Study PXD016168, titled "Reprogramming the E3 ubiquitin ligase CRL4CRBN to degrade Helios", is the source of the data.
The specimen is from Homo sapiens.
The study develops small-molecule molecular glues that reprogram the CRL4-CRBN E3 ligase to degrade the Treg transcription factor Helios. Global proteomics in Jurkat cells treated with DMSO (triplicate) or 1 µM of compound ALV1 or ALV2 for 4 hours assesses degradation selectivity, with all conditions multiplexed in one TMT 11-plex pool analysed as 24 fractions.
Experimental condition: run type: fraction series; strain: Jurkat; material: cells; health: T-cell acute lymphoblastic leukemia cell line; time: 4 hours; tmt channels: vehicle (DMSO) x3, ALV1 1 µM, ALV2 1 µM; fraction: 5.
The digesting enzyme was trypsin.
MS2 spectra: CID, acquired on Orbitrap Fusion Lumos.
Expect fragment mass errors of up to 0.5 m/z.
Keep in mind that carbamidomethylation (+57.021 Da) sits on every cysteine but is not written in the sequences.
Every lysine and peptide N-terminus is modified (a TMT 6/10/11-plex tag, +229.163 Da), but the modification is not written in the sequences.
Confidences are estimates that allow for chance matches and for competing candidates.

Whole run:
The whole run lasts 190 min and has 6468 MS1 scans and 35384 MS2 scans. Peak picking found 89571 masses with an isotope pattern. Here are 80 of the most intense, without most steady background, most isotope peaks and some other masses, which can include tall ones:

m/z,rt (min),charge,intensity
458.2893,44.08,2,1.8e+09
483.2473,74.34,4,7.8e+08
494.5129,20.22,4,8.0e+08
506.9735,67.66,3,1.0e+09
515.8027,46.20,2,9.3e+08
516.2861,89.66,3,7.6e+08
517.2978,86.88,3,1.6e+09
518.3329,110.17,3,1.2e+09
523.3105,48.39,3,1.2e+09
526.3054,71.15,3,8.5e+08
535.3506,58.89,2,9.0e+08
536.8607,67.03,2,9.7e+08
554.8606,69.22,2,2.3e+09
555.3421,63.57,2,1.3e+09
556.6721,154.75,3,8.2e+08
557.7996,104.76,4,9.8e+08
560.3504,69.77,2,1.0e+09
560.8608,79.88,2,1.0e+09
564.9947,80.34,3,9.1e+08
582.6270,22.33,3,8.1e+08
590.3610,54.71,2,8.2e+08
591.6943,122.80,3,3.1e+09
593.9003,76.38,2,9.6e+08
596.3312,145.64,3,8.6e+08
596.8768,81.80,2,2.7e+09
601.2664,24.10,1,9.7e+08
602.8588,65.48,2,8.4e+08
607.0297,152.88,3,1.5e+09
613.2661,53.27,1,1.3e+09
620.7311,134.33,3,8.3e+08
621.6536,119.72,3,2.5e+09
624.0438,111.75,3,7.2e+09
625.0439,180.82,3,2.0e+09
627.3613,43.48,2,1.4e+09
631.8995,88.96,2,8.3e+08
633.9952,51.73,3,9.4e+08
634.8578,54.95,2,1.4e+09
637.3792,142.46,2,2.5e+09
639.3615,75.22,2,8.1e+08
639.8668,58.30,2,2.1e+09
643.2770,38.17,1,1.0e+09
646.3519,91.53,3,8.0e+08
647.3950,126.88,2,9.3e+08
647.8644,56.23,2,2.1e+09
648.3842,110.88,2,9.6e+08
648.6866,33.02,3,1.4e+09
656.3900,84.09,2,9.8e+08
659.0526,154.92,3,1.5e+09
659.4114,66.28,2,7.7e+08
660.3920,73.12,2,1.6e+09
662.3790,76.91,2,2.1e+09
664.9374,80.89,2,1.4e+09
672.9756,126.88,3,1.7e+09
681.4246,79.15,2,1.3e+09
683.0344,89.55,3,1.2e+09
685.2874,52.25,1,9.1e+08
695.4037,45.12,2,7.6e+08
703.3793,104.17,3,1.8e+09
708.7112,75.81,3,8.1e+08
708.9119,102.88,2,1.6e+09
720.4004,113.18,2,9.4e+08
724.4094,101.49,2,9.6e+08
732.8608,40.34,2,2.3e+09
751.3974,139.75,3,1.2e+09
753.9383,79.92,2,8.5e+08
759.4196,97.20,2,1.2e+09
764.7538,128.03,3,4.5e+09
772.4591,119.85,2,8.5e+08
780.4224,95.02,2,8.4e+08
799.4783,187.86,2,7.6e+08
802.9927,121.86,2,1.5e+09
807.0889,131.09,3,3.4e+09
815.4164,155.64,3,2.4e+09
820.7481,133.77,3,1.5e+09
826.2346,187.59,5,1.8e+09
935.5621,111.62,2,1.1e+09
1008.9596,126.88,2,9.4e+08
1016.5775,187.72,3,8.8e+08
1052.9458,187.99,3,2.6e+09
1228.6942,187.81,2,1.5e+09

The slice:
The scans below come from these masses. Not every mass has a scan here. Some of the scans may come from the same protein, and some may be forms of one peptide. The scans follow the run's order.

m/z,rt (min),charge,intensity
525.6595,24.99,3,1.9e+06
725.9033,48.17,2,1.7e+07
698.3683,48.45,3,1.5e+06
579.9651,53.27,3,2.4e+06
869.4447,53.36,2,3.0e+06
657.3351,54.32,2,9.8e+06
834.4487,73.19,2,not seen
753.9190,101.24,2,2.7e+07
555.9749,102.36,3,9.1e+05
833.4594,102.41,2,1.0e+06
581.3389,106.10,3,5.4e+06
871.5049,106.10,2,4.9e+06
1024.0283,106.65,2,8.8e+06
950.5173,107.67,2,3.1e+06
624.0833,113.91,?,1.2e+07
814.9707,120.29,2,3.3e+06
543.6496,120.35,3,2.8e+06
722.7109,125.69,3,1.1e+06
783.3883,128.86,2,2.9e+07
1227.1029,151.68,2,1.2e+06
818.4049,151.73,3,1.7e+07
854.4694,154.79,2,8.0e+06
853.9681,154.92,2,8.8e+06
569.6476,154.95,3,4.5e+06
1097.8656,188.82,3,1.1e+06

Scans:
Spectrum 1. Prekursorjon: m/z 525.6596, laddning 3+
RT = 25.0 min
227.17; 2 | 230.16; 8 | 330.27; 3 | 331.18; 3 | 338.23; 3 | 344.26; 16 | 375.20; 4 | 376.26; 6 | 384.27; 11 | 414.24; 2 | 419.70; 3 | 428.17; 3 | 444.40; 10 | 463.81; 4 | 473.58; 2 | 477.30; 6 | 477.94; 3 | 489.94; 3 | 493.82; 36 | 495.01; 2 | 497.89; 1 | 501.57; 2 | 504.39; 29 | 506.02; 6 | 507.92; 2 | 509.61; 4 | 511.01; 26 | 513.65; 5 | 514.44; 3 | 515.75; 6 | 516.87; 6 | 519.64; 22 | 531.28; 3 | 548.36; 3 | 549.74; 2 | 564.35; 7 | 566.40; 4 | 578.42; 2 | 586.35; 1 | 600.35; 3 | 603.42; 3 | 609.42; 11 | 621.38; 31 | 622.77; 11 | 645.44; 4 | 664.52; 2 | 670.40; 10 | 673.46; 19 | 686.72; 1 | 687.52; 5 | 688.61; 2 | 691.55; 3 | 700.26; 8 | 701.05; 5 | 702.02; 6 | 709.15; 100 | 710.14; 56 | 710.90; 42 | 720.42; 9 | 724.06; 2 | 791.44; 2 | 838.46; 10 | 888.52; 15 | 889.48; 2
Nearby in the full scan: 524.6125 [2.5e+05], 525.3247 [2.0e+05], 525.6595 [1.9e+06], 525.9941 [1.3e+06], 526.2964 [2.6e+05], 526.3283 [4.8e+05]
Peptide call: TISRPAVGSTK (0.99)
Marked peaks:
227.17; 2 [?] | 230.16; 8 [?] | 330.27; 3 [?] | 331.18; 3 [b1+] | 338.23; 3 [?] | 344.26; 16 [b4++] | 375.20; 4 [?] | 376.26; 6 [y1+] | 384.27; 11 [?] | 414.24; 2 [?] | 419.70; 3 [?] | 428.17; 3 [?] | 444.40; 10 [b2+] | 463.81; 4 [?] | 473.58; 2 [?] | 477.30; 6 [y2+] | 477.94; 3 [b7++] | 489.94; 3 [?] | 493.82; 36 [?] | 495.01; 2 [?] | 497.89; 1 [?] | 501.57; 2 [?] | 504.39; 29 [?] | 506.02; 6 [?] | 507.92; 2 [?] | 509.61; 4 [?] | 511.01; 26 [?] | 513.65; 5 [?] | 514.44; 3 [?] | 515.75; 6 [?] | 516.87; 6 [?] | 519.64; 22 [parent-H2O+++] | 531.28; 3 [b3+] | 548.36; 3 [?] | 549.74; 2 [?] | 564.35; 7 [y3+] | 566.40; 4 [y9++] | 578.42; 2 [?] | 586.35; 1 [?] | 600.35; 3 [b10++] | 603.42; 3 [y4-H2O+] | 609.42; 11 [?] | 621.38; 31 [y4+] | 622.77; 11 [y10++] | 645.44; 4 [?] | 664.52; 2 [?] | 670.40; 10 [b4-NH3+] | 673.46; 19 [?] | 686.72; 1 [?] | 687.52; 5 [b4+] | 688.61; 2 [b4+ 13C] | 691.55; 3 [?] | 700.26; 8 [?] | 701.05; 5 [?] | 702.02; 6 [?] | 709.15; 100 [?] | 710.14; 56 [?] | 710.90; 42 [?] | 720.42; 9 [y5+] | 724.06; 2 [?] | 791.44; 2 [y6+] | 838.46; 10 [b6-NH3+] | 888.52; 15 [y7+] | 889.48; 2 [y7+ 13C]

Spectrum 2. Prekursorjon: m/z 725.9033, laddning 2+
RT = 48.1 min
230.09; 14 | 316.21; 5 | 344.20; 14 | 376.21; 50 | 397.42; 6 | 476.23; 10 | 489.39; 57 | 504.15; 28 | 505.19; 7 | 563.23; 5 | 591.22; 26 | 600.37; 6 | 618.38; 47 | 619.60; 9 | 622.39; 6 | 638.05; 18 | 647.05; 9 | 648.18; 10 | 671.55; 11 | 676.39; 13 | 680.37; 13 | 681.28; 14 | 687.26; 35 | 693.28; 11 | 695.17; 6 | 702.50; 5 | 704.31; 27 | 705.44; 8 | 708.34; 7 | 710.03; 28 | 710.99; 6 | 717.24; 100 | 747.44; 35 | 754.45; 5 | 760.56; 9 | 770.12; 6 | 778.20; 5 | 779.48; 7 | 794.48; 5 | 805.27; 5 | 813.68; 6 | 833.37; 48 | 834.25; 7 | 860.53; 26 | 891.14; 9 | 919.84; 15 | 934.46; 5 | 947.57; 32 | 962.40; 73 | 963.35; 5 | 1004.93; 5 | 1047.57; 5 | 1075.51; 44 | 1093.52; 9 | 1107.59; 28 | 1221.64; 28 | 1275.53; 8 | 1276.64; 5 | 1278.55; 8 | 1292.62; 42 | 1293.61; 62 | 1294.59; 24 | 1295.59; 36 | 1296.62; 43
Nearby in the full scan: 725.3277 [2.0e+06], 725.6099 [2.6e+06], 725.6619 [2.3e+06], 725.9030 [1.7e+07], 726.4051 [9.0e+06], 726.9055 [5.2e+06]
Peptide call: NCSIEEIK (0.95)
Marked peaks:
230.09; 14 [?] | 316.21; 5 [a1+] | 344.20; 14 [b1+] | 376.21; 50 [y1+] | 397.42; 6 [?] | 476.23; 10 [a2+] | 489.39; 57 [y2+] | 504.15; 28 [b2+] | 505.19; 7 [b2+ 13C] | 563.23; 5 [a3+] | 591.22; 26 [b3+] | 600.37; 6 [y3-H2O+] | 618.38; 47 [y3+] | 619.60; 9 [?] | 622.39; 6 [?] | 638.05; 18 [?] | 647.05; 9 [?] | 648.18; 10 [?] | 671.55; 11 [?] | 676.39; 13 [a4+] | 680.37; 13 [?] | 681.28; 14 [?] | 687.26; 35 [?] | 693.28; 11 [?] | 695.17; 6 [?] | 702.50; 5 [?] | 704.31; 27 [b4+] | 705.44; 8 [b4+ 13C] | 708.34; 7 [?] | 710.03; 28 [?] | 710.99; 6 [?] | 717.24; 100 [parent-H2O++] | 747.44; 35 [y4+] | 754.45; 5 [?] | 760.56; 9 [?] | 770.12; 6 [?] | 778.20; 5 [?] | 779.48; 7 [?] | 794.48; 5 [?] | 805.27; 5 [?] | 813.68; 6 [?] | 833.37; 48 [b5+] | 834.25; 7 [b5+ 13C] | 860.53; 26 [y5+] | 891.14; 9 [?] | 919.84; 15 [?] | 934.46; 5 [a6+] | 947.57; 32 [y6+] | 962.40; 73 [b6+] | 963.35; 5 [b6+ 13C] | 1004.93; 5 [?] | 1047.57; 5 [a7+] | 1075.51; 44 [b7+] | 1093.52; 9 [?] | 1107.59; 28 [y7+] | 1221.64; 28 [?] | 1275.53; 8 [?] | 1276.64; 5 [?] | 1278.55; 8 [?] | 1292.62; 42 [?] | 1293.61; 62 [?] | 1294.59; 24 [?] | 1295.59; 36 [?] | 1296.62; 43 [?]

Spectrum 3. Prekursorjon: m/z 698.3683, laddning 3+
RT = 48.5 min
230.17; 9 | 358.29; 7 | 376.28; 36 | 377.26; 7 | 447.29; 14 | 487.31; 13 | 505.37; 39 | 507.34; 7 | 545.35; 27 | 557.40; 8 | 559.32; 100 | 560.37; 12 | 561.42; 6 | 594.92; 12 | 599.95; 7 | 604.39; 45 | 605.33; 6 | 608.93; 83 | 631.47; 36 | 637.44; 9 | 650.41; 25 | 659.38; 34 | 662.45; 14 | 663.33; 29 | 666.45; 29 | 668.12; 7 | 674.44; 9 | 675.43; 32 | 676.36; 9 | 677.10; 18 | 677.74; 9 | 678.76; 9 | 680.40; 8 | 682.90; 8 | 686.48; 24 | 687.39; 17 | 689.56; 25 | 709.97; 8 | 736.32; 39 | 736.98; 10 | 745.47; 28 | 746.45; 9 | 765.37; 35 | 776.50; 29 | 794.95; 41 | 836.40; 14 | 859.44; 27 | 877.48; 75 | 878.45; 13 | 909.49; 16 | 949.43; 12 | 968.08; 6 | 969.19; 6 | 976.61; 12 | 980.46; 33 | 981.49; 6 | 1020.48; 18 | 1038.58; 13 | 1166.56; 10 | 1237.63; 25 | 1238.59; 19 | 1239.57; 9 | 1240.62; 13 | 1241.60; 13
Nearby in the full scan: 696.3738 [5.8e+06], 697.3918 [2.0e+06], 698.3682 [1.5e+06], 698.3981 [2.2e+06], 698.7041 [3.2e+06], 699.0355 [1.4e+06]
Peptide call: ENSFSADHVTTAVEK (0.99)
Marked peaks:
230.17; 9 [?] | 358.29; 7 [y1-H2O+] | 376.28; 36 [y1+] | 377.26; 7 [y1+ 13C] | 447.29; 14 [?] | 487.31; 13 [y2-H2O+] | 505.37; 39 [y2+] | 507.34; 7 [?] | 545.35; 27 [?] | 557.40; 8 [y8++] | 559.32; 100 [b8++] | 560.37; 12 [?] | 561.42; 6 [?] | 594.92; 12 [?] | 599.95; 7 [b9-H2O++] | 604.39; 45 [y3+] | 605.33; 6 [y3+ 13C] | 608.93; 83 [b9++] | 631.47; 36 [?] | 637.44; 9 [?] | 650.41; 25 [y10++ or b10-H2O++] | 659.38; 34 [b10++] | 662.45; 14 [?] | 663.33; 29 [?] | 666.45; 29 [?] | 668.12; 7 [?] | 674.44; 9 [?] | 675.43; 32 [y4+] | 676.36; 9 [y4+ 13C] | 677.10; 18 [?] | 677.74; 9 [?] | 678.76; 9 [?] | 680.40; 8 [?] | 682.90; 8 [?] | 686.48; 24 [?] | 687.39; 17 [?] | 689.56; 25 [?] | 709.97; 8 [b11++] | 736.32; 39 [b12-H2O++] | 736.98; 10 [?] | 745.47; 28 [b12++] | 746.45; 9 [?] | 765.37; 35 [?] | 776.50; 29 [y5+] | 794.95; 41 [b13++] | 836.40; 14 [?] | 859.44; 27 [?] | 877.48; 75 [y6+] | 878.45; 13 [y6+ 13C] | 909.49; 16 [?] | 949.43; 12 [?] | 968.08; 6 [?] | 969.19; 6 [?] | 976.61; 12 [y7+] | 980.46; 33 [b7+] | 981.49; 6 [b7+ 13C] | 1020.48; 18 [?] | 1038.58; 13 [?] | 1166.56; 10 [?] | 1237.63; 25 [?] | 1238.59; 19 [?] | 1239.57; 9 [?] | 1240.62; 13 [?] | 1241.60; 13 [?]

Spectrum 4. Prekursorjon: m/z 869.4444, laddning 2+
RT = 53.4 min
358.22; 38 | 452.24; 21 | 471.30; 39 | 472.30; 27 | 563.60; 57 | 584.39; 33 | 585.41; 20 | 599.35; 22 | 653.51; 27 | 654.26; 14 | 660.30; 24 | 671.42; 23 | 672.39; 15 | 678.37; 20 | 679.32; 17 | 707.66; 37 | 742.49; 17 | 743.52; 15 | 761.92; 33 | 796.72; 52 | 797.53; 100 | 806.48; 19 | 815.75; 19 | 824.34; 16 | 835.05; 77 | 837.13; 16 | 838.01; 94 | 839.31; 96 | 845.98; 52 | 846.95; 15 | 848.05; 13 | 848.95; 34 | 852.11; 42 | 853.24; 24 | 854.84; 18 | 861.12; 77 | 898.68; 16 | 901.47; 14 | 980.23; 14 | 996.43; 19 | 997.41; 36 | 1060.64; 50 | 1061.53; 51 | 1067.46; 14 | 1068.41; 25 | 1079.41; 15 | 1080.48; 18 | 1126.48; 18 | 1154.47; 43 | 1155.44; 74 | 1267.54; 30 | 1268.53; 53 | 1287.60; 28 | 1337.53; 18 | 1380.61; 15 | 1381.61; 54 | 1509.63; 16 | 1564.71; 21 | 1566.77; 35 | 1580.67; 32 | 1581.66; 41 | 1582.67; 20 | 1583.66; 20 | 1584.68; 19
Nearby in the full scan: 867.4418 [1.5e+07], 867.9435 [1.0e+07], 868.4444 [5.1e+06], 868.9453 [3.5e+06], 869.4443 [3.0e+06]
Peptide call: QLLSASACPEYNR (0.99)
Marked peaks:
358.22; 38 [b1+] | 452.24; 21 [y3+] | 471.30; 39 [b2+] | 472.30; 27 [?] | 563.60; 57 [?] | 584.39; 33 [b3+] | 585.41; 20 [?] | 599.35; 22 [?] | 653.51; 27 [b4-H2O+] | 654.26; 14 [b4-NH3+] | 660.30; 24 [y5-H2O+] | 671.42; 23 [b4+] | 672.39; 15 [?] | 678.37; 20 [y5+] | 679.32; 17 [?] | 707.66; 37 [?] | 742.49; 17 [b5+] | 743.52; 15 [?] | 761.92; 33 [?] | 796.72; 52 [?] | 797.53; 100 [?] | 806.48; 19 [?] | 815.75; 19 [?] | 824.34; 16 [?] | 835.05; 77 [?] | 837.13; 16 [?] | 838.01; 94 [?] | 839.31; 96 [?] | 845.98; 52 [?] | 846.95; 15 [?] | 848.05; 13 [?] | 848.95; 34 [?] | 852.11; 42 [?] | 853.24; 24 [?] | 854.84; 18 [?] | 861.12; 77 [?] | 898.68; 16 [?] | 901.47; 14 [?] | 980.23; 14 [?] | 996.43; 19 [y8+] | 997.41; 36 [?] | 1060.64; 50 [b8+] | 1061.53; 51 [?] | 1067.46; 14 [y9+] | 1068.41; 25 [?] | 1079.41; 15 [?] | 1080.48; 18 [?] | 1126.48; 18 [?] | 1154.47; 43 [y10+] | 1155.44; 74 [?] | 1267.54; 30 [y11+] | 1268.53; 53 [?] | 1287.60; 28 [?] | 1337.53; 18 [?] | 1380.61; 15 [y12+] | 1381.61; 54 [?] | 1509.63; 16 [?] | 1564.71; 21 [?] | 1566.77; 35 [?] | 1580.67; 32 [?] | 1581.66; 41 [?] | 1582.67; 20 [?] | 1583.66; 20 [?] | 1584.68; 19 [?]

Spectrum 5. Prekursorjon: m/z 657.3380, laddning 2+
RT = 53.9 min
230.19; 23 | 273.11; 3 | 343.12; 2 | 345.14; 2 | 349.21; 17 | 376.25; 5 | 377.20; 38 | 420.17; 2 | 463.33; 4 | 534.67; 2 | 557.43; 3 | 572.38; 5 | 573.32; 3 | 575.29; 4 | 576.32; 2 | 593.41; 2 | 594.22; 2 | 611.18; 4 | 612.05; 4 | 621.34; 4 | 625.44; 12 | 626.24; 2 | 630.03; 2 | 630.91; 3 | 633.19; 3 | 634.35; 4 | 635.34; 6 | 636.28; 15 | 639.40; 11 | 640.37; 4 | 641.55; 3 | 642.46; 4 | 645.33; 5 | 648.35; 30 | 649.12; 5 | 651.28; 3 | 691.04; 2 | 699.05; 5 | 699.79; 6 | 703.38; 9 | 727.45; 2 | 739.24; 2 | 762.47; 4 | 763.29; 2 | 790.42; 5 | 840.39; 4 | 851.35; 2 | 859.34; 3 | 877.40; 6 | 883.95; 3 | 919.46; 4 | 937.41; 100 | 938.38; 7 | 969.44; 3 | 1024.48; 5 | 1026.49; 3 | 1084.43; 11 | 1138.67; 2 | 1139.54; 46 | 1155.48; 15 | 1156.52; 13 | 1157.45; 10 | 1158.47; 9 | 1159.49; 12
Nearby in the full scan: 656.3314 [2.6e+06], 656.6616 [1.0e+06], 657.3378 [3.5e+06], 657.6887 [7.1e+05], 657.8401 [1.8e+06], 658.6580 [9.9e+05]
Peptide call: FPTQSSFDR (0.99)
Marked peaks:
230.19; 23 [?] | 273.11; 3 [y2-NH3+] | 343.12; 2 [?] | 345.14; 2 [?] | 349.21; 17 [a1+] | 376.25; 5 [?] | 377.20; 38 [b1+] | 420.17; 2 [y3-NH3+] | 463.33; 4 [?] | 534.67; 2 [?] | 557.43; 3 [b3-H2O+] | 572.38; 5 [?] | 573.32; 3 [?] | 575.29; 4 [b3+] | 576.32; 2 [?] | 593.41; 2 [?] | 594.22; 2 [?] | 611.18; 4 [y5+] | 612.05; 4 [?] | 621.34; 4 [?] | 625.44; 12 [?] | 626.24; 2 [?] | 630.03; 2 [?] | 630.91; 3 [?] | 633.19; 3 [?] | 634.35; 4 [?] | 635.34; 6 [?] | 636.28; 15 [?] | 639.40; 11 [?] | 640.37; 4 [?] | 641.55; 3 [?] | 642.46; 4 [?] | 645.33; 5 [?] | 648.35; 30 [parent-H2O++] | 649.12; 5 [?] | 651.28; 3 [?] | 691.04; 2 [?] | 699.05; 5 [?] | 699.79; 6 [?] | 703.38; 9 [b4+] | 727.45; 2 [?] | 739.24; 2 [y6+] | 762.47; 4 [?] | 763.29; 2 [?] | 790.42; 5 [b5+] | 840.39; 4 [y7+] | 851.35; 2 [?] | 859.34; 3 [b6-H2O+] | 877.40; 6 [b6+] | 883.95; 3 [?] | 919.46; 4 [y8-H2O+] | 937.41; 100 [y8+] | 938.38; 7 [y8+ 13C] | 969.44; 3 [?] | 1024.48; 5 [b7+] | 1026.49; 3 [?] | 1084.43; 11 [?] | 1138.67; 2 [?] | 1139.54; 46 [b8+] | 1155.48; 15 [?] | 1156.52; 13 [?] | 1157.45; 10 [?] | 1158.47; 9 [?] | 1159.49; 12 [?]

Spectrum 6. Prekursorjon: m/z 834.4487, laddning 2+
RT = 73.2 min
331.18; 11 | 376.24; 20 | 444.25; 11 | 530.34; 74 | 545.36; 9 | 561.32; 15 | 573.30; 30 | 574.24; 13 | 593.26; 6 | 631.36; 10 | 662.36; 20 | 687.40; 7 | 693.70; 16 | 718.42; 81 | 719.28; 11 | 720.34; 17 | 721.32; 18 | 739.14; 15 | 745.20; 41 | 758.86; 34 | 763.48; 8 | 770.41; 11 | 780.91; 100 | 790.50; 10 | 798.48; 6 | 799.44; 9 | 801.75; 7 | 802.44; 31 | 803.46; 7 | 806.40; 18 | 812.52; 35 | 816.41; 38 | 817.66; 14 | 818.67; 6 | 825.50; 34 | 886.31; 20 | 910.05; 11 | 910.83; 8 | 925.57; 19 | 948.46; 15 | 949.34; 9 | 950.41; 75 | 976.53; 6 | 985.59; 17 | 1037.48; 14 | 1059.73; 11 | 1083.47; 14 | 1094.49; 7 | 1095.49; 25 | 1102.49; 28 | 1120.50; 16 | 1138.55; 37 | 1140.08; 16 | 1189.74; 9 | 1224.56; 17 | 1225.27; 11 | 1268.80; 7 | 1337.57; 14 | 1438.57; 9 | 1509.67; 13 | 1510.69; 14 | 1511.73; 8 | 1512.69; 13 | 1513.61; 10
Peptide call: TIEFDDSTPGK (0.99)
Marked peaks:
331.18; 11 [b1+] | 376.24; 20 [y1+] | 444.25; 11 [b2+] | 530.34; 74 [y3+] | 545.36; 9 [a3+] | 561.32; 15 [?] | 573.30; 30 [b3+] | 574.24; 13 [b3+ 13C] | 593.26; 6 [?] | 631.36; 10 [y4+] | 662.36; 20 [?] | 687.40; 7 [?] | 693.70; 16 [?] | 718.42; 81 [y5+] | 719.28; 11 [y5+ 13C] | 720.34; 17 [b4+] | 721.32; 18 [?] | 739.14; 15 [?] | 745.20; 41 [?] | 758.86; 34 [?] | 763.48; 8 [?] | 770.41; 11 [?] | 780.91; 100 [?] | 790.50; 10 [?] | 798.48; 6 [?] | 799.44; 9 [?] | 801.75; 7 [?] | 802.44; 31 [?] | 803.46; 7 [?] | 806.40; 18 [?] | 812.52; 35 [?] | 816.41; 38 [y6-NH3+] | 817.66; 14 [?] | 818.67; 6 [?] | 825.50; 34 [parent-H2O++] | 886.31; 20 [?] | 910.05; 11 [?] | 910.83; 8 [?] | 925.57; 19 [?] | 948.46; 15 [y7+] | 949.34; 9 [y7+ 13C] | 950.41; 75 [b6+] | 976.53; 6 [?] | 985.59; 17 [?] | 1037.48; 14 [b7+] | 1059.73; 11 [?] | 1083.47; 14 [?] | 1094.49; 7 [?] | 1095.49; 25 [y8+] | 1102.49; 28 [?] | 1120.50; 16 [b8-H2O+] | 1138.55; 37 [b8+] | 1140.08; 16 [?] | 1189.74; 9 [?] | 1224.56; 17 [y9+] | 1225.27; 11 [?] | 1268.80; 7 [?] | 1337.57; 14 [y10+] | 1438.57; 9 [?] | 1509.67; 13 [?] | 1510.69; 14 [?] | 1511.73; 8 [?] | 1512.69; 13 [?] | 1513.61; 10 [?]

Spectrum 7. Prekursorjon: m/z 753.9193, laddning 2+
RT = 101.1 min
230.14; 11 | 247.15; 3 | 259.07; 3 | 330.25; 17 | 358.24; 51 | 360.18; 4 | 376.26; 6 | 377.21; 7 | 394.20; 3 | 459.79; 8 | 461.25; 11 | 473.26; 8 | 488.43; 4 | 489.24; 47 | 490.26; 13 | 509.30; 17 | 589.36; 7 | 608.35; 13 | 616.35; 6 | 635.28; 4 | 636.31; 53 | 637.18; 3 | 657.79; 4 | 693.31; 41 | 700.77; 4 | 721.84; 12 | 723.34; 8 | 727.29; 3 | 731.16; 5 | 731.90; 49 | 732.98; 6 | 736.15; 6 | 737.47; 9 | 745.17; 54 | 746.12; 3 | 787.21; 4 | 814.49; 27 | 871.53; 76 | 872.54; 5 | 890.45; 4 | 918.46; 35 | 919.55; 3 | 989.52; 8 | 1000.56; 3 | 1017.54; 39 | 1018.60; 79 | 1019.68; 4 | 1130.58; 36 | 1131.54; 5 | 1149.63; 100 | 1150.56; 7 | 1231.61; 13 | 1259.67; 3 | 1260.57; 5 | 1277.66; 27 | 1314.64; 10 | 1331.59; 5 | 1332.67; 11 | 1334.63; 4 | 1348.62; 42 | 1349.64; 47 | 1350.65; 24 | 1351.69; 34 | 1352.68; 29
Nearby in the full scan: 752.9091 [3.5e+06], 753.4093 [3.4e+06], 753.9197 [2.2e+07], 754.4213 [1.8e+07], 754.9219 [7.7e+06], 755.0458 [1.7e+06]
Peptide call: QMFGPQVLTTR (0.99)
Marked peaks:
230.14; 11 [?] | 247.15; 3 [?] | 259.07; 3 [y2-NH3+] | 330.25; 17 [a1+] | 358.24; 51 [b1+] | 360.18; 4 [y3-NH3+] | 376.26; 6 [?] | 377.21; 7 [y3+] | 394.20; 3 [?] | 459.79; 8 [?] | 461.25; 11 [a2+] | 473.26; 8 [y4-NH3+] | 488.43; 4 [?] | 489.24; 47 [b2+] | 490.26; 13 [y4+] | 509.30; 17 [?] | 589.36; 7 [y5+] | 608.35; 13 [a3+] | 616.35; 6 [?] | 635.28; 4 [?] | 636.31; 53 [b3+] | 637.18; 3 [b3+ 13C] | 657.79; 4 [?] | 693.31; 41 [b4+] | 700.77; 4 [?] | 721.84; 12 [?] | 723.34; 8 [?] | 727.29; 3 [?] | 731.16; 5 [?] | 731.90; 49 [?] | 732.98; 6 [?] | 736.15; 6 [?] | 737.47; 9 [?] | 745.17; 54 [parent-H2O++] | 746.12; 3 [?] | 787.21; 4 [?] | 814.49; 27 [y7+] | 871.53; 76 [y8+] | 872.54; 5 [y8+ 13C] | 890.45; 4 [a6+] | 918.46; 35 [b6+] | 919.55; 3 [b6+ 13C] | 989.52; 8 [a7+] | 1000.56; 3 [?] | 1017.54; 39 [b7+] | 1018.60; 79 [y9+] | 1019.68; 4 [y9+ 13C] | 1130.58; 36 [b8+] | 1131.54; 5 [?] | 1149.63; 100 [y10+] | 1150.56; 7 [y10+ 13C] | 1231.61; 13 [b9+] | 1259.67; 3 [?] | 1260.57; 5 [?] | 1277.66; 27 [?] | 1314.64; 10 [b10-H2O+] | 1331.59; 5 [?] | 1332.67; 11 [b10+] | 1334.63; 4 [?] | 1348.62; 42 [?] | 1349.64; 47 [?] | 1350.65; 24 [?] | 1351.69; 34 [?] | 1352.68; 29 [?]

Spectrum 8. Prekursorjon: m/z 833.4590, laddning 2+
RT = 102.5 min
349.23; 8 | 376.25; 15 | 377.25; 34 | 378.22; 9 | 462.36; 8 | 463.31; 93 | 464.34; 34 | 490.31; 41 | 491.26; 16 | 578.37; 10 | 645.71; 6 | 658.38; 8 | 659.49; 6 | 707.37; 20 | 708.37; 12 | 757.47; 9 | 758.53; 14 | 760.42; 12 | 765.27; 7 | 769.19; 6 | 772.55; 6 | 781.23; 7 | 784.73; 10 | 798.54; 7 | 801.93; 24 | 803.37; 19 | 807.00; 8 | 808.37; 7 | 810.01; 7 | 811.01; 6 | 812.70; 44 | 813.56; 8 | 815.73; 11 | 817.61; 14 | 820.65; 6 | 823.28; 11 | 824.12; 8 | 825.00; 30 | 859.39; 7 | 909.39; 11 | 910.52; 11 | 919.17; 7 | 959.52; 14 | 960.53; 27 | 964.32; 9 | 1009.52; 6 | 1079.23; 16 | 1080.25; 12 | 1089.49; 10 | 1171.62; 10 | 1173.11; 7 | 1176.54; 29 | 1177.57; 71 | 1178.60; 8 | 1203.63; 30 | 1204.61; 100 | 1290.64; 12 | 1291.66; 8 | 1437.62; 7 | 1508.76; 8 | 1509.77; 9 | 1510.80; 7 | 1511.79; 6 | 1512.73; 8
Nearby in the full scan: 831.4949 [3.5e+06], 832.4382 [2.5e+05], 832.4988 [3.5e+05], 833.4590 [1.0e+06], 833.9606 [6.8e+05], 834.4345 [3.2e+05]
Peptide call: FLPAVSDEN[Deamidated]SK (0.99)
Marked peaks:
349.23; 8 [a1+] | 376.25; 15 [y1+] | 377.25; 34 [b1+] | 378.22; 9 [b1+ 13C] | 462.36; 8 [a2+] | 463.31; 93 [y2+] | 464.34; 34 [y2+ 13C] | 490.31; 41 [b2+] | 491.26; 16 [b2+ 13C] | 578.37; 10 [y3+] | 645.71; 6 [?] | 658.38; 8 [b4+] | 659.49; 6 [?] | 707.37; 20 [y4+] | 708.37; 12 [y4+ 13C] | 757.47; 9 [b5+] | 758.53; 14 [?] | 760.42; 12 [?] | 765.27; 7 [?] | 769.19; 6 [?] | 772.55; 6 [?] | 781.23; 7 [?] | 784.73; 10 [?] | 798.54; 7 [?] | 801.93; 24 [?] | 803.37; 19 [?] | 807.00; 8 [?] | 808.37; 7 [?] | 810.01; 7 [?] | 811.01; 6 [?] | 812.70; 44 [?] | 813.56; 8 [?] | 815.73; 11 [?] | 817.61; 14 [?] | 820.65; 6 [?] | 823.28; 11 [?] | 824.12; 8 [?] | 825.00; 30 [?] | 859.39; 7 [?] | 909.39; 11 [y6+] | 910.52; 11 [?] | 919.17; 7 [?] | 959.52; 14 [b7+] | 960.53; 27 [?] | 964.32; 9 [?] | 1009.52; 6 [?] | 1079.23; 16 [?] | 1080.25; 12 [?] | 1089.49; 10 [?] | 1171.62; 10 [?] | 1173.11; 7 [?] | 1176.54; 29 [y9+] | 1177.57; 71 [?] | 1178.60; 8 [?] | 1203.63; 30 [b9+] | 1204.61; 100 [?] | 1290.64; 12 [b10+] | 1291.66; 8 [b10+ 13C] | 1437.62; 7 [?] | 1508.76; 8 [?] | 1509.77; 9 [?] | 1510.80; 7 [?] | 1511.79; 6 [?] | 1512.73; 8 [?]

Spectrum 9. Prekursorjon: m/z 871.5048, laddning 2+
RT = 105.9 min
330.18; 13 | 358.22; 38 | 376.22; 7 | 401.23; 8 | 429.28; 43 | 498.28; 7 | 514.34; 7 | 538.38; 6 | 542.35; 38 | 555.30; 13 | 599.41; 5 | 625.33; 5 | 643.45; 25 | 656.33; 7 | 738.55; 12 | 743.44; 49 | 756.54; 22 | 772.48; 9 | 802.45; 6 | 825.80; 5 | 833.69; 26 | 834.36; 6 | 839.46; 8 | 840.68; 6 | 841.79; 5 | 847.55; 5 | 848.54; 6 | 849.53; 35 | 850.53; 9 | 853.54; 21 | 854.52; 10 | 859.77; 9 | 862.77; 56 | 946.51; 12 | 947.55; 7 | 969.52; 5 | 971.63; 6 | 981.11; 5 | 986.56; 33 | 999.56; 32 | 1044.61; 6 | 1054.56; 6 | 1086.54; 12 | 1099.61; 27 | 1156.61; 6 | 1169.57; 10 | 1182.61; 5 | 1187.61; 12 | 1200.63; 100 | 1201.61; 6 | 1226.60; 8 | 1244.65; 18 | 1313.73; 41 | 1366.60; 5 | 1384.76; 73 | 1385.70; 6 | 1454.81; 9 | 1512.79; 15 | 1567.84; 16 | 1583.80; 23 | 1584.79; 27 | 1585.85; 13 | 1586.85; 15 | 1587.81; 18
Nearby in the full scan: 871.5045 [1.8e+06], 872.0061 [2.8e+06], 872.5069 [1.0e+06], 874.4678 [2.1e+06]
Peptide call: QAITLNESTGPLLR (0.99)
Marked peaks:
330.18; 13 [a1+] | 358.22; 38 [b1+] | 376.22; 7 [?] | 401.23; 8 [?] | 429.28; 43 [b2+] | 498.28; 7 [y4+] | 514.34; 7 [a3+] | 538.38; 6 [y5-NH3+] | 542.35; 38 [b3+] | 555.30; 13 [y5+] | 599.41; 5 [?] | 625.33; 5 [b4-H2O+] | 643.45; 25 [b4+] | 656.33; 7 [y6+] | 738.55; 12 [b5-H2O+] | 743.44; 49 [y7+] | 756.54; 22 [b5+] | 772.48; 9 [?] | 802.45; 6 [?] | 825.80; 5 [?] | 833.69; 26 [?] | 834.36; 6 [?] | 839.46; 8 [?] | 840.68; 6 [?] | 841.79; 5 [?] | 847.55; 5 [?] | 848.54; 6 [?] | 849.53; 35 [?] | 850.53; 9 [?] | 853.54; 21 [b6-NH3+] | 854.52; 10 [b6-NH3+ 13C] | 859.77; 9 [?] | 862.77; 56 [parent-H2O++] | 946.51; 12 [?] | 947.55; 7 [?] | 969.52; 5 [y9-NH3+] | 971.63; 6 [a7+] | 981.11; 5 [?] | 986.56; 33 [y9+] | 999.56; 32 [b7+] | 1044.61; 6 [?] | 1054.56; 6 [?] | 1086.54; 12 [b8+] | 1099.61; 27 [y10+] | 1156.61; 6 [?] | 1169.57; 10 [b9-H2O+] | 1182.61; 5 [y11-H2O+] | 1187.61; 12 [b9+] | 1200.63; 100 [y11+] | 1201.61; 6 [y11+ 13C] | 1226.60; 8 [b10-H2O+] | 1244.65; 18 [b10+] | 1313.73; 41 [y12+] | 1366.60; 5 [?] | 1384.76; 73 [y13+] | 1385.70; 6 [y13+ 13C] | 1454.81; 9 [b12+] | 1512.79; 15 [?] | 1567.84; 16 [b13+] | 1583.80; 23 [?] | 1584.79; 27 [?] | 1585.85; 13 [?] | 1586.85; 15 [?] | 1587.81; 18 [?]

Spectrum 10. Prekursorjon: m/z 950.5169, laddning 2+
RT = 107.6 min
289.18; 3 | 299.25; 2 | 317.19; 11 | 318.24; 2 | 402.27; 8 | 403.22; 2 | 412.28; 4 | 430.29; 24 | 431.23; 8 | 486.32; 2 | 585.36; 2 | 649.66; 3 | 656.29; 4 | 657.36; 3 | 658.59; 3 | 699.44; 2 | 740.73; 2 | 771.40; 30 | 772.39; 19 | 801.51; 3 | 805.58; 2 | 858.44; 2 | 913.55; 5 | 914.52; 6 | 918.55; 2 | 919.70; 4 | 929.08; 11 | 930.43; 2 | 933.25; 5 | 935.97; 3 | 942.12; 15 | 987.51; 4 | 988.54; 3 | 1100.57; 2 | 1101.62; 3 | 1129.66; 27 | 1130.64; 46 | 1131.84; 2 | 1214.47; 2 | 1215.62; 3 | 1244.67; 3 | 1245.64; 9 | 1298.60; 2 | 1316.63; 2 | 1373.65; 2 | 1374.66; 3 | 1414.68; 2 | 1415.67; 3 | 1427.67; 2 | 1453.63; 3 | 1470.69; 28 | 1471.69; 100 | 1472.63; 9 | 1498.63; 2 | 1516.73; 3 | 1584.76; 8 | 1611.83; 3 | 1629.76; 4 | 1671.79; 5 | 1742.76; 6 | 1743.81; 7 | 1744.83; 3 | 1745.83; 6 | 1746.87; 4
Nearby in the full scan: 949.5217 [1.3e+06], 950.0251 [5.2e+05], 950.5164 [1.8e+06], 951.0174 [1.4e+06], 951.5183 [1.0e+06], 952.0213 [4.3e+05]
Peptide call: SIPEDSELNTVTLPR (0.99)
Marked peaks:
289.18; 3 [a1+] | 299.25; 2 [?] | 317.19; 11 [b1+] | 318.24; 2 [?] | 402.27; 8 [a2+] | 403.22; 2 [?] | 412.28; 4 [b2-H2O+] | 430.29; 24 [b2+] | 431.23; 8 [b2+ 13C] | 486.32; 2 [y4+] | 585.36; 2 [y5+] | 649.66; 3 [?] | 656.29; 4 [b4+] | 657.36; 3 [?] | 658.59; 3 [?] | 699.44; 2 [?] | 740.73; 2 [?] | 771.40; 30 [b5+] | 772.39; 19 [b5+ 13C] | 801.51; 3 [?] | 805.58; 2 [?] | 858.44; 2 [b6+] | 913.55; 5 [y8+] | 914.52; 6 [?] | 918.55; 2 [?] | 919.70; 4 [?] | 929.08; 11 [?] | 930.43; 2 [?] | 933.25; 5 [?] | 935.97; 3 [?] | 942.12; 15 [?] | 987.51; 4 [b7+] | 988.54; 3 [b7+ 13C] | 1100.57; 2 [b8+] | 1101.62; 3 [?] | 1129.66; 27 [y10+] | 1130.64; 46 [?] | 1131.84; 2 [?] | 1214.47; 2 [?] | 1215.62; 3 [?] | 1244.67; 3 [y11+] | 1245.64; 9 [?] | 1298.60; 2 [b10-NH3+] | 1316.63; 2 [?] | 1373.65; 2 [y12+] | 1374.66; 3 [?] | 1414.68; 2 [b11+] | 1415.67; 3 [?] | 1427.67; 2 [?] | 1453.63; 3 [y13-NH3+] | 1470.69; 28 [y13+] | 1471.69; 100 [?] | 1472.63; 9 [?] | 1498.63; 2 [?] | 1516.73; 3 [?] | 1584.76; 8 [?] | 1611.83; 3 [b13-NH3+] | 1629.76; 4 [?] | 1671.79; 5 [?] | 1742.76; 6 [?] | 1743.81; 7 [?] | 1744.83; 3 [?] | 1745.83; 6 [?] | 1746.87; 4 [?]

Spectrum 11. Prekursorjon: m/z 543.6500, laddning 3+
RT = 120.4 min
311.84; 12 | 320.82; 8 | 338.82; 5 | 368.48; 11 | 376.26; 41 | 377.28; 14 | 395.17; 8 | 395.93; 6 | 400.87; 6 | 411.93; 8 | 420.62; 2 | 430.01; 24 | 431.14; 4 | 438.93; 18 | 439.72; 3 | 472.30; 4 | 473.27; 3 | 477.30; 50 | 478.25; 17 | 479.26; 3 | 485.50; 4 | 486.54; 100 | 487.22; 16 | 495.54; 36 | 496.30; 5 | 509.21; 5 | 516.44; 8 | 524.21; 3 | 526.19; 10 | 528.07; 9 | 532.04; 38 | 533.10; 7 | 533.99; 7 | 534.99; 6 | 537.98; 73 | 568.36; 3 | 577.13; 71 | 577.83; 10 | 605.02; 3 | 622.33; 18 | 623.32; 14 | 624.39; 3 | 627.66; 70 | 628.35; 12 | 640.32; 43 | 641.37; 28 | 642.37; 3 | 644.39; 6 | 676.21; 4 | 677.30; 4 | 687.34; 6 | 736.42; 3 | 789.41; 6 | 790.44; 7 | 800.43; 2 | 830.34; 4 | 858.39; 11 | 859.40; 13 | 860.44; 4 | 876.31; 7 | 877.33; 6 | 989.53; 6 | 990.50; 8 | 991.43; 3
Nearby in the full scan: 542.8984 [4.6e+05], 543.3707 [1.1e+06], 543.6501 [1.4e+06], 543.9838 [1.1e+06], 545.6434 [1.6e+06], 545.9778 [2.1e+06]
Peptide call: VM[Oxidation]EALSLYTK (0.99)
Marked peaks:
311.84; 12 [?] | 320.82; 8 [?] | 338.82; 5 [?] | 368.48; 11 [?] | 376.26; 41 [y1+] | 377.28; 14 [y1+ 13C] | 395.17; 8 [b5++] | 395.93; 6 [?] | 400.87; 6 [?] | 411.93; 8 [?] | 420.62; 2 [?] | 430.01; 24 [b6-H2O++] | 431.14; 4 [?] | 438.93; 18 [b6++] | 439.72; 3 [?] | 472.30; 4 [?] | 473.27; 3 [?] | 477.30; 50 [y2+] | 478.25; 17 [y2+ 13C] | 479.26; 3 [?] | 485.50; 4 [?] | 486.54; 100 [b7-H2O++] | 487.22; 16 [?] | 495.54; 36 [b7++] | 496.30; 5 [?] | 509.21; 5 [?] | 516.44; 8 [?] | 524.21; 3 [?] | 526.19; 10 [?] | 528.07; 9 [?] | 532.04; 38 [?] | 533.10; 7 [?] | 533.99; 7 [?] | 534.99; 6 [?] | 537.98; 73 [parent-H2O+++] | 568.36; 3 [?] | 577.13; 71 [?] | 577.83; 10 [y8++] | 605.02; 3 [?] | 622.33; 18 [y3-H2O+] | 623.32; 14 [?] | 624.39; 3 [?] | 627.66; 70 [b9++] | 628.35; 12 [?] | 640.32; 43 [y3+] | 641.37; 28 [?] | 642.37; 3 [?] | 644.39; 6 [?] | 676.21; 4 [b4+] | 677.30; 4 [?] | 687.34; 6 [?] | 736.42; 3 [y4-NH3+] | 789.41; 6 [b5+] | 790.44; 7 [?] | 800.43; 2 [?] | 830.34; 4 [?] | 858.39; 11 [b6-H2O+] | 859.40; 13 [?] | 860.44; 4 [?] | 876.31; 7 [b6+] | 877.33; 6 [?] | 989.53; 6 [b7+] | 990.50; 8 [?] | 991.43; 3 [?]

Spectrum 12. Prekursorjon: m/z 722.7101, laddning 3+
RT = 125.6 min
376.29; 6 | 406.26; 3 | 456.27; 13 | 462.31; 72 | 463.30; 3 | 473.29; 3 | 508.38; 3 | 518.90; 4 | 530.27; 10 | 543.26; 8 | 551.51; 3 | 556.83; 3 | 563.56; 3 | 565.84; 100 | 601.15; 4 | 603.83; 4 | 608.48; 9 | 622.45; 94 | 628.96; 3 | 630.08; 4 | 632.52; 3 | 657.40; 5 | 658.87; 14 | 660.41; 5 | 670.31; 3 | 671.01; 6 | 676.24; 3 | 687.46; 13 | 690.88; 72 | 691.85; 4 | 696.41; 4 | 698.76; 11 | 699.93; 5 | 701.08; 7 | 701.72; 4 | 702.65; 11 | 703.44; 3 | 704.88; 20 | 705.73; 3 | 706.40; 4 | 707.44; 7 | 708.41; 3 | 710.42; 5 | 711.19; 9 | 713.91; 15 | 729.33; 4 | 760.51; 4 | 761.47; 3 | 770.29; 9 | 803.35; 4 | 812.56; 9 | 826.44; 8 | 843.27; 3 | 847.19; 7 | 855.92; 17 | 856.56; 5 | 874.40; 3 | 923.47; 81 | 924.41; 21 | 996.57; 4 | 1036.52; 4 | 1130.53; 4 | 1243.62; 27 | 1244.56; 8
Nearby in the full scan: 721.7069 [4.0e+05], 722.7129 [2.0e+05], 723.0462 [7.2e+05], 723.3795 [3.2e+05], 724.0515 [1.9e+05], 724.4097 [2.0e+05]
Peptide call: HSFLESEALPPWSPPSR (0.99)
Marked peaks:
376.29; 6 [?] | 406.26; 3 [?] | 456.27; 13 [y4+] | 462.31; 72 [y8++] | 463.30; 3 [?] | 473.29; 3 [?] | 508.38; 3 [?] | 518.90; 4 [y9++] | 530.27; 10 [b7++] | 543.26; 8 [y5+] | 551.51; 3 [?] | 556.83; 3 [?] | 563.56; 3 [?] | 565.84; 100 [b8++] | 601.15; 4 [?] | 603.83; 4 [?] | 608.48; 9 [?] | 622.45; 94 [b9++] | 628.96; 3 [?] | 630.08; 4 [?] | 632.52; 3 [?] | 657.40; 5 [?] | 658.87; 14 [?] | 660.41; 5 [?] | 670.31; 3 [?] | 671.01; 6 [b10++] | 676.24; 3 [?] | 687.46; 13 [?] | 690.88; 72 [?] | 691.85; 4 [?] | 696.41; 4 [b4-H2O+] | 698.76; 11 [?] | 699.93; 5 [?] | 701.08; 7 [?] | 701.72; 4 [?] | 702.65; 11 [?] | 703.44; 3 [?] | 704.88; 20 [?] | 705.73; 3 [?] | 706.40; 4 [?] | 707.44; 7 [?] | 708.41; 3 [?] | 710.42; 5 [?] | 711.19; 9 [?] | 713.91; 15 [?] | 729.33; 4 [y6+] | 760.51; 4 [?] | 761.47; 3 [?] | 770.29; 9 [?] | 803.35; 4 [?] | 812.56; 9 [b12++] | 826.44; 8 [y7+] | 843.27; 3 [?] | 847.19; 7 [?] | 855.92; 17 [b13++] | 856.56; 5 [?] | 874.40; 3 [?] | 923.47; 81 [y8+] | 924.41; 21 [y8+ 13C] | 996.57; 4 [b16++] | 1036.52; 4 [y9+] | 1130.53; 4 [b8+] | 1243.62; 27 [b9+] | 1244.56; 8 [b9+ 13C]

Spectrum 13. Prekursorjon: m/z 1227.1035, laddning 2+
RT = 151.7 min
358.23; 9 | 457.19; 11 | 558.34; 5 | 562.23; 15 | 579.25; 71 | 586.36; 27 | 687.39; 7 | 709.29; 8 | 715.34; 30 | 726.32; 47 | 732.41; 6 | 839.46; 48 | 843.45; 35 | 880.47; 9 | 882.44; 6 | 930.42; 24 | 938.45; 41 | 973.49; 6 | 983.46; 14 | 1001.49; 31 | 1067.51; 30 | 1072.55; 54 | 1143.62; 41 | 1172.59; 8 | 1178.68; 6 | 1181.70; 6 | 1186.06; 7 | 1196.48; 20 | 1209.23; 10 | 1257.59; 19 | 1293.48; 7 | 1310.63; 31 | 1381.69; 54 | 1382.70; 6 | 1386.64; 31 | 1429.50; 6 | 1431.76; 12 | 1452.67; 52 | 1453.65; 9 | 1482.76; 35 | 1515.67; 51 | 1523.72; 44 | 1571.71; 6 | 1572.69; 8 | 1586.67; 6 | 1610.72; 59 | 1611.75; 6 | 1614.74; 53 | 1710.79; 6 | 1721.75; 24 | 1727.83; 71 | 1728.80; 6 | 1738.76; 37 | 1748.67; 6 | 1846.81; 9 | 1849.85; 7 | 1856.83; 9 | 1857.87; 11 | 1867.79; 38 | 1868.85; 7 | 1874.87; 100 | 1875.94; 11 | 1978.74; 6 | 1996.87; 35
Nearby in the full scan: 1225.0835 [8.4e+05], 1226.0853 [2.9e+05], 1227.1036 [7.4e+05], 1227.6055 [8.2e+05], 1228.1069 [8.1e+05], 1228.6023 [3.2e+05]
Peptide call: QVEEQSAAANEEVLFPFCR (0.99)
Marked peaks:
358.23; 9 [b1+] | 457.19; 11 [b2+] | 558.34; 5 [a3+] | 562.23; 15 [y4-NH3+] | 579.25; 71 [y4+] | 586.36; 27 [b3+] | 687.39; 7 [a4+] | 709.29; 8 [y5-NH3+] | 715.34; 30 [b4+] | 726.32; 47 [y5+] | 732.41; 6 [?] | 839.46; 48 [y6+] | 843.45; 35 [b5+] | 880.47; 9 [?] | 882.44; 6 [?] | 930.42; 24 [b6+] | 938.45; 41 [y7+] | 973.49; 6 [a7+] | 983.46; 14 [b7-H2O+] | 1001.49; 31 [b7+] | 1067.51; 30 [y8+] | 1072.55; 54 [b8+] | 1143.62; 41 [b9+] | 1172.59; 8 [?] | 1178.68; 6 [y9-H2O+] | 1181.70; 6 [?] | 1186.06; 7 [?] | 1196.48; 20 [y9+] | 1209.23; 10 [?] | 1257.59; 19 [b10+] | 1293.48; 7 [y10-NH3+] | 1310.63; 31 [y10+] | 1381.69; 54 [y11+] | 1382.70; 6 [y11+ 13C] | 1386.64; 31 [b11+] | 1429.50; 6 [?] | 1431.76; 12 [?] | 1452.67; 52 [y12+] | 1453.65; 9 [y12+ 13C] | 1482.76; 35 [?] | 1515.67; 51 [b12+] | 1523.72; 44 [y13+] | 1571.71; 6 [?] | 1572.69; 8 [?] | 1586.67; 6 [a13+] | 1610.72; 59 [y14+] | 1611.75; 6 [y14+ 13C] | 1614.74; 53 [b13+] | 1710.79; 6 [b14-NH3+] | 1721.75; 24 [y15-NH3+] | 1727.83; 71 [b14+] | 1728.80; 6 [b14+ 13C] | 1738.76; 37 [y15+] | 1748.67; 6 [?] | 1846.81; 9 [?] | 1849.85; 7 [y16-H2O+] | 1856.83; 9 [b15-H2O+] | 1857.87; 11 [b15-NH3+] | 1867.79; 38 [y16+] | 1868.85; 7 [y16+ 13C] | 1874.87; 100 [b15+] | 1875.94; 11 [b15+ 13C] | 1978.74; 6 [y17-H2O+] | 1996.87; 35 [y17+]

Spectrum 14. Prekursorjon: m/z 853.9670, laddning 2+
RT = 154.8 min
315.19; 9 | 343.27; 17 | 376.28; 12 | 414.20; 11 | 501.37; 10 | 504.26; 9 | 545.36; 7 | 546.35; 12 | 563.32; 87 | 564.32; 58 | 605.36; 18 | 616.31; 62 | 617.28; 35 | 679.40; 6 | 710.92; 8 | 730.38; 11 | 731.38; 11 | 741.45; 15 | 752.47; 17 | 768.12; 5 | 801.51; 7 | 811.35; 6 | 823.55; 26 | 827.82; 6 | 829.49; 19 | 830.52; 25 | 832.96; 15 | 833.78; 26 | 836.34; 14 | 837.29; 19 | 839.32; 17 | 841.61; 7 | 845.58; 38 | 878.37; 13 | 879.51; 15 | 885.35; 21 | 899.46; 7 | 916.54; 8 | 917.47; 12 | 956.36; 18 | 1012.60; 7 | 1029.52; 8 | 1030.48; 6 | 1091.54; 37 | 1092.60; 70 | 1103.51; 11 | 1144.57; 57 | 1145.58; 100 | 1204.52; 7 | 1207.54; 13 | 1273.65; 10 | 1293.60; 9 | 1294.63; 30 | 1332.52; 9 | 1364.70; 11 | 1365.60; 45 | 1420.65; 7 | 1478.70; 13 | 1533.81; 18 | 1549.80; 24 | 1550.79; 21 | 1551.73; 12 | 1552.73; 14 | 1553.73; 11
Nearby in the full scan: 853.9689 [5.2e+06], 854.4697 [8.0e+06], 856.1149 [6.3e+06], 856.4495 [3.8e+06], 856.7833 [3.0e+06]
Peptide call: LASDNVSIDQFLR (0.99)
Marked peaks:
315.19; 9 [a1+] | 343.27; 17 [b1+] | 376.28; 12 [?] | 414.20; 11 [b2+] | 501.37; 10 [b3+] | 504.26; 9 [?] | 545.36; 7 [y4-H2O+] | 546.35; 12 [y9++ or y4-NH3+] | 563.32; 87 [y4+] | 564.32; 58 [?] | 605.36; 18 [?] | 616.31; 62 [b4+] | 617.28; 35 [?] | 679.40; 6 [?] | 710.92; 8 [?] | 730.38; 11 [b5+] | 731.38; 11 [?] | 741.45; 15 [?] | 752.47; 17 [?] | 768.12; 5 [?] | 801.51; 7 [a6+] | 811.35; 6 [b6-H2O+] | 823.55; 26 [?] | 827.82; 6 [?] | 829.49; 19 [b6+] | 830.52; 25 [?] | 832.96; 15 [?] | 833.78; 26 [?] | 836.34; 14 [?] | 837.29; 19 [?] | 839.32; 17 [?] | 841.61; 7 [?] | 845.58; 38 [?] | 878.37; 13 [y7+] | 879.51; 15 [?] | 885.35; 21 [?] | 899.46; 7 [b7-NH3+] | 916.54; 8 [b7+] | 917.47; 12 [?] | 956.36; 18 [?] | 1012.60; 7 [b8-NH3+] | 1029.52; 8 [b8+] | 1030.48; 6 [b8+ 13C] | 1091.54; 37 [y9+] | 1092.60; 70 [?] | 1103.51; 11 [?] | 1144.57; 57 [b9+] | 1145.58; 100 [?] | 1204.52; 7 [?] | 1207.54; 13 [?] | 1273.65; 10 [?] | 1293.60; 9 [y11+] | 1294.63; 30 [?] | 1332.52; 9 [?] | 1364.70; 11 [y12+] | 1365.60; 45 [?] | 1420.65; 7 [?] | 1478.70; 13 [?] | 1533.81; 18 [?] | 1549.80; 24 [?] | 1550.79; 21 [?] | 1551.73; 12 [?] | 1552.73; 14 [?] | 1553.73; 11 [?]

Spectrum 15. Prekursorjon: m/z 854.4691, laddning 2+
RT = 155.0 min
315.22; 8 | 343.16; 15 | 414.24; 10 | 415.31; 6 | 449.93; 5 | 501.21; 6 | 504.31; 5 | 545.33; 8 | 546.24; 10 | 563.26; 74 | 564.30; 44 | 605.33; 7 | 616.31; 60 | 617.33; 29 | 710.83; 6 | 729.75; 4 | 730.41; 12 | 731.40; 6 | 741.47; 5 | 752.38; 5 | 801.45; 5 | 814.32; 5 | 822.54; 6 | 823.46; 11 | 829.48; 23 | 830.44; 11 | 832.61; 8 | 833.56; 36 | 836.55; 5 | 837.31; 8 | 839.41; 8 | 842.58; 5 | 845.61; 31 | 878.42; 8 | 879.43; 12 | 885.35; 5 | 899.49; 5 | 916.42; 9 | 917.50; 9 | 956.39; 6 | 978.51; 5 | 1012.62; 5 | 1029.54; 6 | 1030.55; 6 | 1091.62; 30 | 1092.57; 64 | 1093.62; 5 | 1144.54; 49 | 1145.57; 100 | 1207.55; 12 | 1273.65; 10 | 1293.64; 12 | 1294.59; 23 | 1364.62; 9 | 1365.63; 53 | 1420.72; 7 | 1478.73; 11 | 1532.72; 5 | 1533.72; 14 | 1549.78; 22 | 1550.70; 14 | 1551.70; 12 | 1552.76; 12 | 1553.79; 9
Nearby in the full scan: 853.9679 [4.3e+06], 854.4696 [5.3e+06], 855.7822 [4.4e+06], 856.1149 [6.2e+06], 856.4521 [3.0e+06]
Relative to scan 14, the neutral mass is about 1.00 Da heavier. The peaks in common include that scan's b2+, b3+, b4+, b5+, b6+, b7+, b8+ and b9+.
Peptide call: LASDNVSIDQ[Deamidated]FLR (0.60) / LASDN[Deamidated]VSIDQFLR (0.20) / LASDNVSIDQFLR via the M+1 peak (0.10)
Marked peaks (best match):
315.22; 8 [a1+] | 343.16; 15 [b1+] | 414.24; 10 [b2+] | 415.31; 6 [?] | 449.93; 5 [?] | 501.21; 6 [b3+] | 504.31; 5 [?] | 545.33; 8 [?] | 546.24; 10 [y4-H2O+] | 563.26; 74 [?] | 564.30; 44 [y4+] | 605.33; 7 [?] | 616.31; 60 [b4+] | 617.33; 29 [b4+ 13C] | 710.83; 6 [?] | 729.75; 4 [?] | 730.41; 12 [b5+] | 731.40; 6 [b5+ 13C] | 741.47; 5 [?] | 752.38; 5 [?] | 801.45; 5 [a6+] | 814.32; 5 [?] | 822.54; 6 [?] | 823.46; 11 [?] | 829.48; 23 [b6+] | 830.44; 11 [b6+ 13C] | 832.61; 8 [?] | 833.56; 36 [?] | 836.55; 5 [?] | 837.31; 8 [?] | 839.41; 8 [?] | 842.58; 5 [?] | 845.61; 31 [parent-H2O++] | 878.42; 8 [?] | 879.43; 12 [y7+] | 885.35; 5 [?] | 899.49; 5 [b7-NH3+] | 916.42; 9 [b7+] | 917.50; 9 [?] | 956.39; 6 [?] | 978.51; 5 [y8+] | 1012.62; 5 [b8-NH3+] | 1029.54; 6 [b8+] | 1030.55; 6 [?] | 1091.62; 30 [?] | 1092.57; 64 [y9+] | 1093.62; 5 [y9+ 13C] | 1144.54; 49 [b9+] | 1145.57; 100 [?] | 1207.55; 12 [y10+] | 1273.65; 10 [b10+] | 1293.64; 12 [?] | 1294.59; 23 [y11+] | 1364.62; 9 [?] | 1365.63; 53 [y12+] | 1420.72; 7 [b11+] | 1478.73; 11 [?] | 1532.72; 5 [?] | 1533.72; 14 [b12+] | 1549.78; 22 [?] | 1550.70; 14 [?] | 1551.70; 12 [?] | 1552.76; 12 [?] | 1553.79; 9 [?]

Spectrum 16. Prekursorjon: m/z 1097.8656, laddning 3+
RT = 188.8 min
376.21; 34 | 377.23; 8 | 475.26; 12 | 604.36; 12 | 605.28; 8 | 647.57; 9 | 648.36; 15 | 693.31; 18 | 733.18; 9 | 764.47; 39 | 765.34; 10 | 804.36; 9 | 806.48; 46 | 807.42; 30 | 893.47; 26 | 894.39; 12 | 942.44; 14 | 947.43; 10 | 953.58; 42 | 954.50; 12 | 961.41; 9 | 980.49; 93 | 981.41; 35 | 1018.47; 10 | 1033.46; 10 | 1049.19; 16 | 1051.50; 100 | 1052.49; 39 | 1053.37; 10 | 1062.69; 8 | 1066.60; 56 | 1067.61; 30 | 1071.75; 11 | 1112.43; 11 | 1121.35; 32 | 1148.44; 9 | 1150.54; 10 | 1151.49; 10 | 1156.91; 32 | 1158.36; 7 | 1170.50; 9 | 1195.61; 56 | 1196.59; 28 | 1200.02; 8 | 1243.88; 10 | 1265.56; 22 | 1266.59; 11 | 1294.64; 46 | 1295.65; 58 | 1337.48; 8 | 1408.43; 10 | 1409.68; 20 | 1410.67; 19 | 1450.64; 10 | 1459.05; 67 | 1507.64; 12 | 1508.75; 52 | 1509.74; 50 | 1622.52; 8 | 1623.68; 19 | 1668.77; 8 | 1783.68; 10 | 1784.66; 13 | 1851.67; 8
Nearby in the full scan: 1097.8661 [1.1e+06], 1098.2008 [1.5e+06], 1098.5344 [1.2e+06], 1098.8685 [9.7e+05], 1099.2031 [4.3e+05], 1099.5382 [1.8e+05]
Peptide call: YSNVIFLEVDVDDCQDVASECEVK (0.99)
Marked peaks:
376.21; 34 [y1+] | 377.23; 8 [y1+ 13C] | 475.26; 12 [y2+] | 604.36; 12 [y3+] | 605.28; 8 [?] | 647.57; 9 [?] | 648.36; 15 [?] | 693.31; 18 [b4+] | 733.18; 9 [?] | 764.47; 39 [y4+] | 765.34; 10 [y4+ 13C] | 804.36; 9 [?] | 806.48; 46 [b5+] | 807.42; 30 [b5+ 13C] | 893.47; 26 [y5+] | 894.39; 12 [y5+ 13C] | 942.44; 14 [?] | 947.43; 10 [?] | 953.58; 42 [b6+] | 954.50; 12 [b6+ 13C] | 961.41; 9 [?] | 980.49; 93 [y6+] | 981.41; 35 [y6+ 13C] | 1018.47; 10 [?] | 1033.46; 10 [y7-H2O+] | 1049.19; 16 [y16++] | 1051.50; 100 [y7+] | 1052.49; 39 [y7+ 13C] | 1053.37; 10 [?] | 1062.69; 8 [b16-H2O++] | 1066.60; 56 [b7+] | 1067.61; 30 [b7+ 13C] | 1071.75; 11 [b16++] | 1112.43; 11 [?] | 1121.35; 32 [b17++] | 1148.44; 9 [?] | 1150.54; 10 [y8+] | 1151.49; 10 [?] | 1156.91; 32 [b18++] | 1158.36; 7 [?] | 1170.50; 9 [y18++] | 1195.61; 56 [b8+] | 1196.59; 28 [b8+ 13C] | 1200.02; 8 [b19++] | 1243.88; 10 [y19++] | 1265.56; 22 [y9+] | 1266.59; 11 [y9+ 13C] | 1294.64; 46 [b9+] | 1295.65; 58 [?] | 1337.48; 8 [?] | 1408.43; 10 [?] | 1409.68; 20 [b10+] | 1410.67; 19 [b10+ 13C] | 1450.64; 10 [y23++] | 1459.05; 67 [b23++] | 1507.64; 12 [?] | 1508.75; 52 [b11+] | 1509.74; 50 [b11+ 13C] | 1622.52; 8 [?] | 1623.68; 19 [b12+] | 1668.77; 8 [y12+] | 1783.68; 10 [y13+] | 1784.66; 13 [y13+ 13C] | 1851.67; 8 [?]

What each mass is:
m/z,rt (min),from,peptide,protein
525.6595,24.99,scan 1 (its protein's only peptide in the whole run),TISRPAVGSTK,VAV1 (rests on one peptide)
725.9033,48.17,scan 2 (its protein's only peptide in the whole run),NCSIEEIK,CAAP1 (rests on one peptide)
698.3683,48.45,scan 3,ENSFSADHVTTAVEK,MAP9
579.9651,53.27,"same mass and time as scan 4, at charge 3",QLLSASACPEYNR,TMF1
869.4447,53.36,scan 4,QLLSASACPEYNR,TMF1
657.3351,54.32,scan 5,FPTQSSFDR,TANC2
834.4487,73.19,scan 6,TIEFDDSTPGK,CEP170
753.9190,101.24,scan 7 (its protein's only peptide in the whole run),QMFGPQVLTTR,GPS2 (rests on one peptide)
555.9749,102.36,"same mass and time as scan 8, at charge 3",FLPAVSDEN[Deamidated]SK,NOP2
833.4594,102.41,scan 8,FLPAVSDEN[Deamidated]SK,NOP2
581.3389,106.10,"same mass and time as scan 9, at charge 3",QAITLNESTGPLLR,SENP6
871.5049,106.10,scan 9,QAITLNESTGPLLR,SENP6
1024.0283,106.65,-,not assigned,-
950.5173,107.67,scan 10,SIPEDSELNTVTLPR,SENP6
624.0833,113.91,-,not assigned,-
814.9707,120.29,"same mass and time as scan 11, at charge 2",VM[Oxidation]EALSLYTK,STAM
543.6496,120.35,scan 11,VM[Oxidation]EALSLYTK,STAM
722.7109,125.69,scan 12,HSFLESEALPPWSPPSR,MAP9
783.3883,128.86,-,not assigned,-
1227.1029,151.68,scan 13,QVEEQSAAANEEVLFPFCR,CEP170
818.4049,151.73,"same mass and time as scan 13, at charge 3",QVEEQSAAANEEVLFPFCR,CEP170
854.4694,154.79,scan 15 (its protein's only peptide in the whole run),LASDNVSIDQ[Deamidated]FLR (uncertain),ZNF280D (rests on one peptide)
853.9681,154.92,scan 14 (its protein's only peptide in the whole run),LASDNVSIDQFLR,ZNF280D (rests on one peptide)
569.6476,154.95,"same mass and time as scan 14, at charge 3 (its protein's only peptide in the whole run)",LASDNVSIDQFLR,ZNF280D (rests on one peptide)
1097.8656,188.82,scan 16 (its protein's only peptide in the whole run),YSNVIFLEVDVDDCQDVASECEVK,TXN (rests on one peptide)

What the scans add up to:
- Scans 3 and 12: 2 peptides of Microtubule-associated protein 9 (MAP9, Q49MG5). These scans cover residues 287-301 and 624-640 of its 647 residues.
- Scans 6 and 13: 2 peptides of Centrosomal protein of 170 kDa (CEP170, Q5SW79). These scans cover residues 218-236 and 281-291 of its 1584 residues.
- Scans 9 and 10: 2 peptides of Sentrin-specific protease 6 (SENP6, Q9GZR1). These scans cover residues 240-253 and 387-401 of its 1112 residues.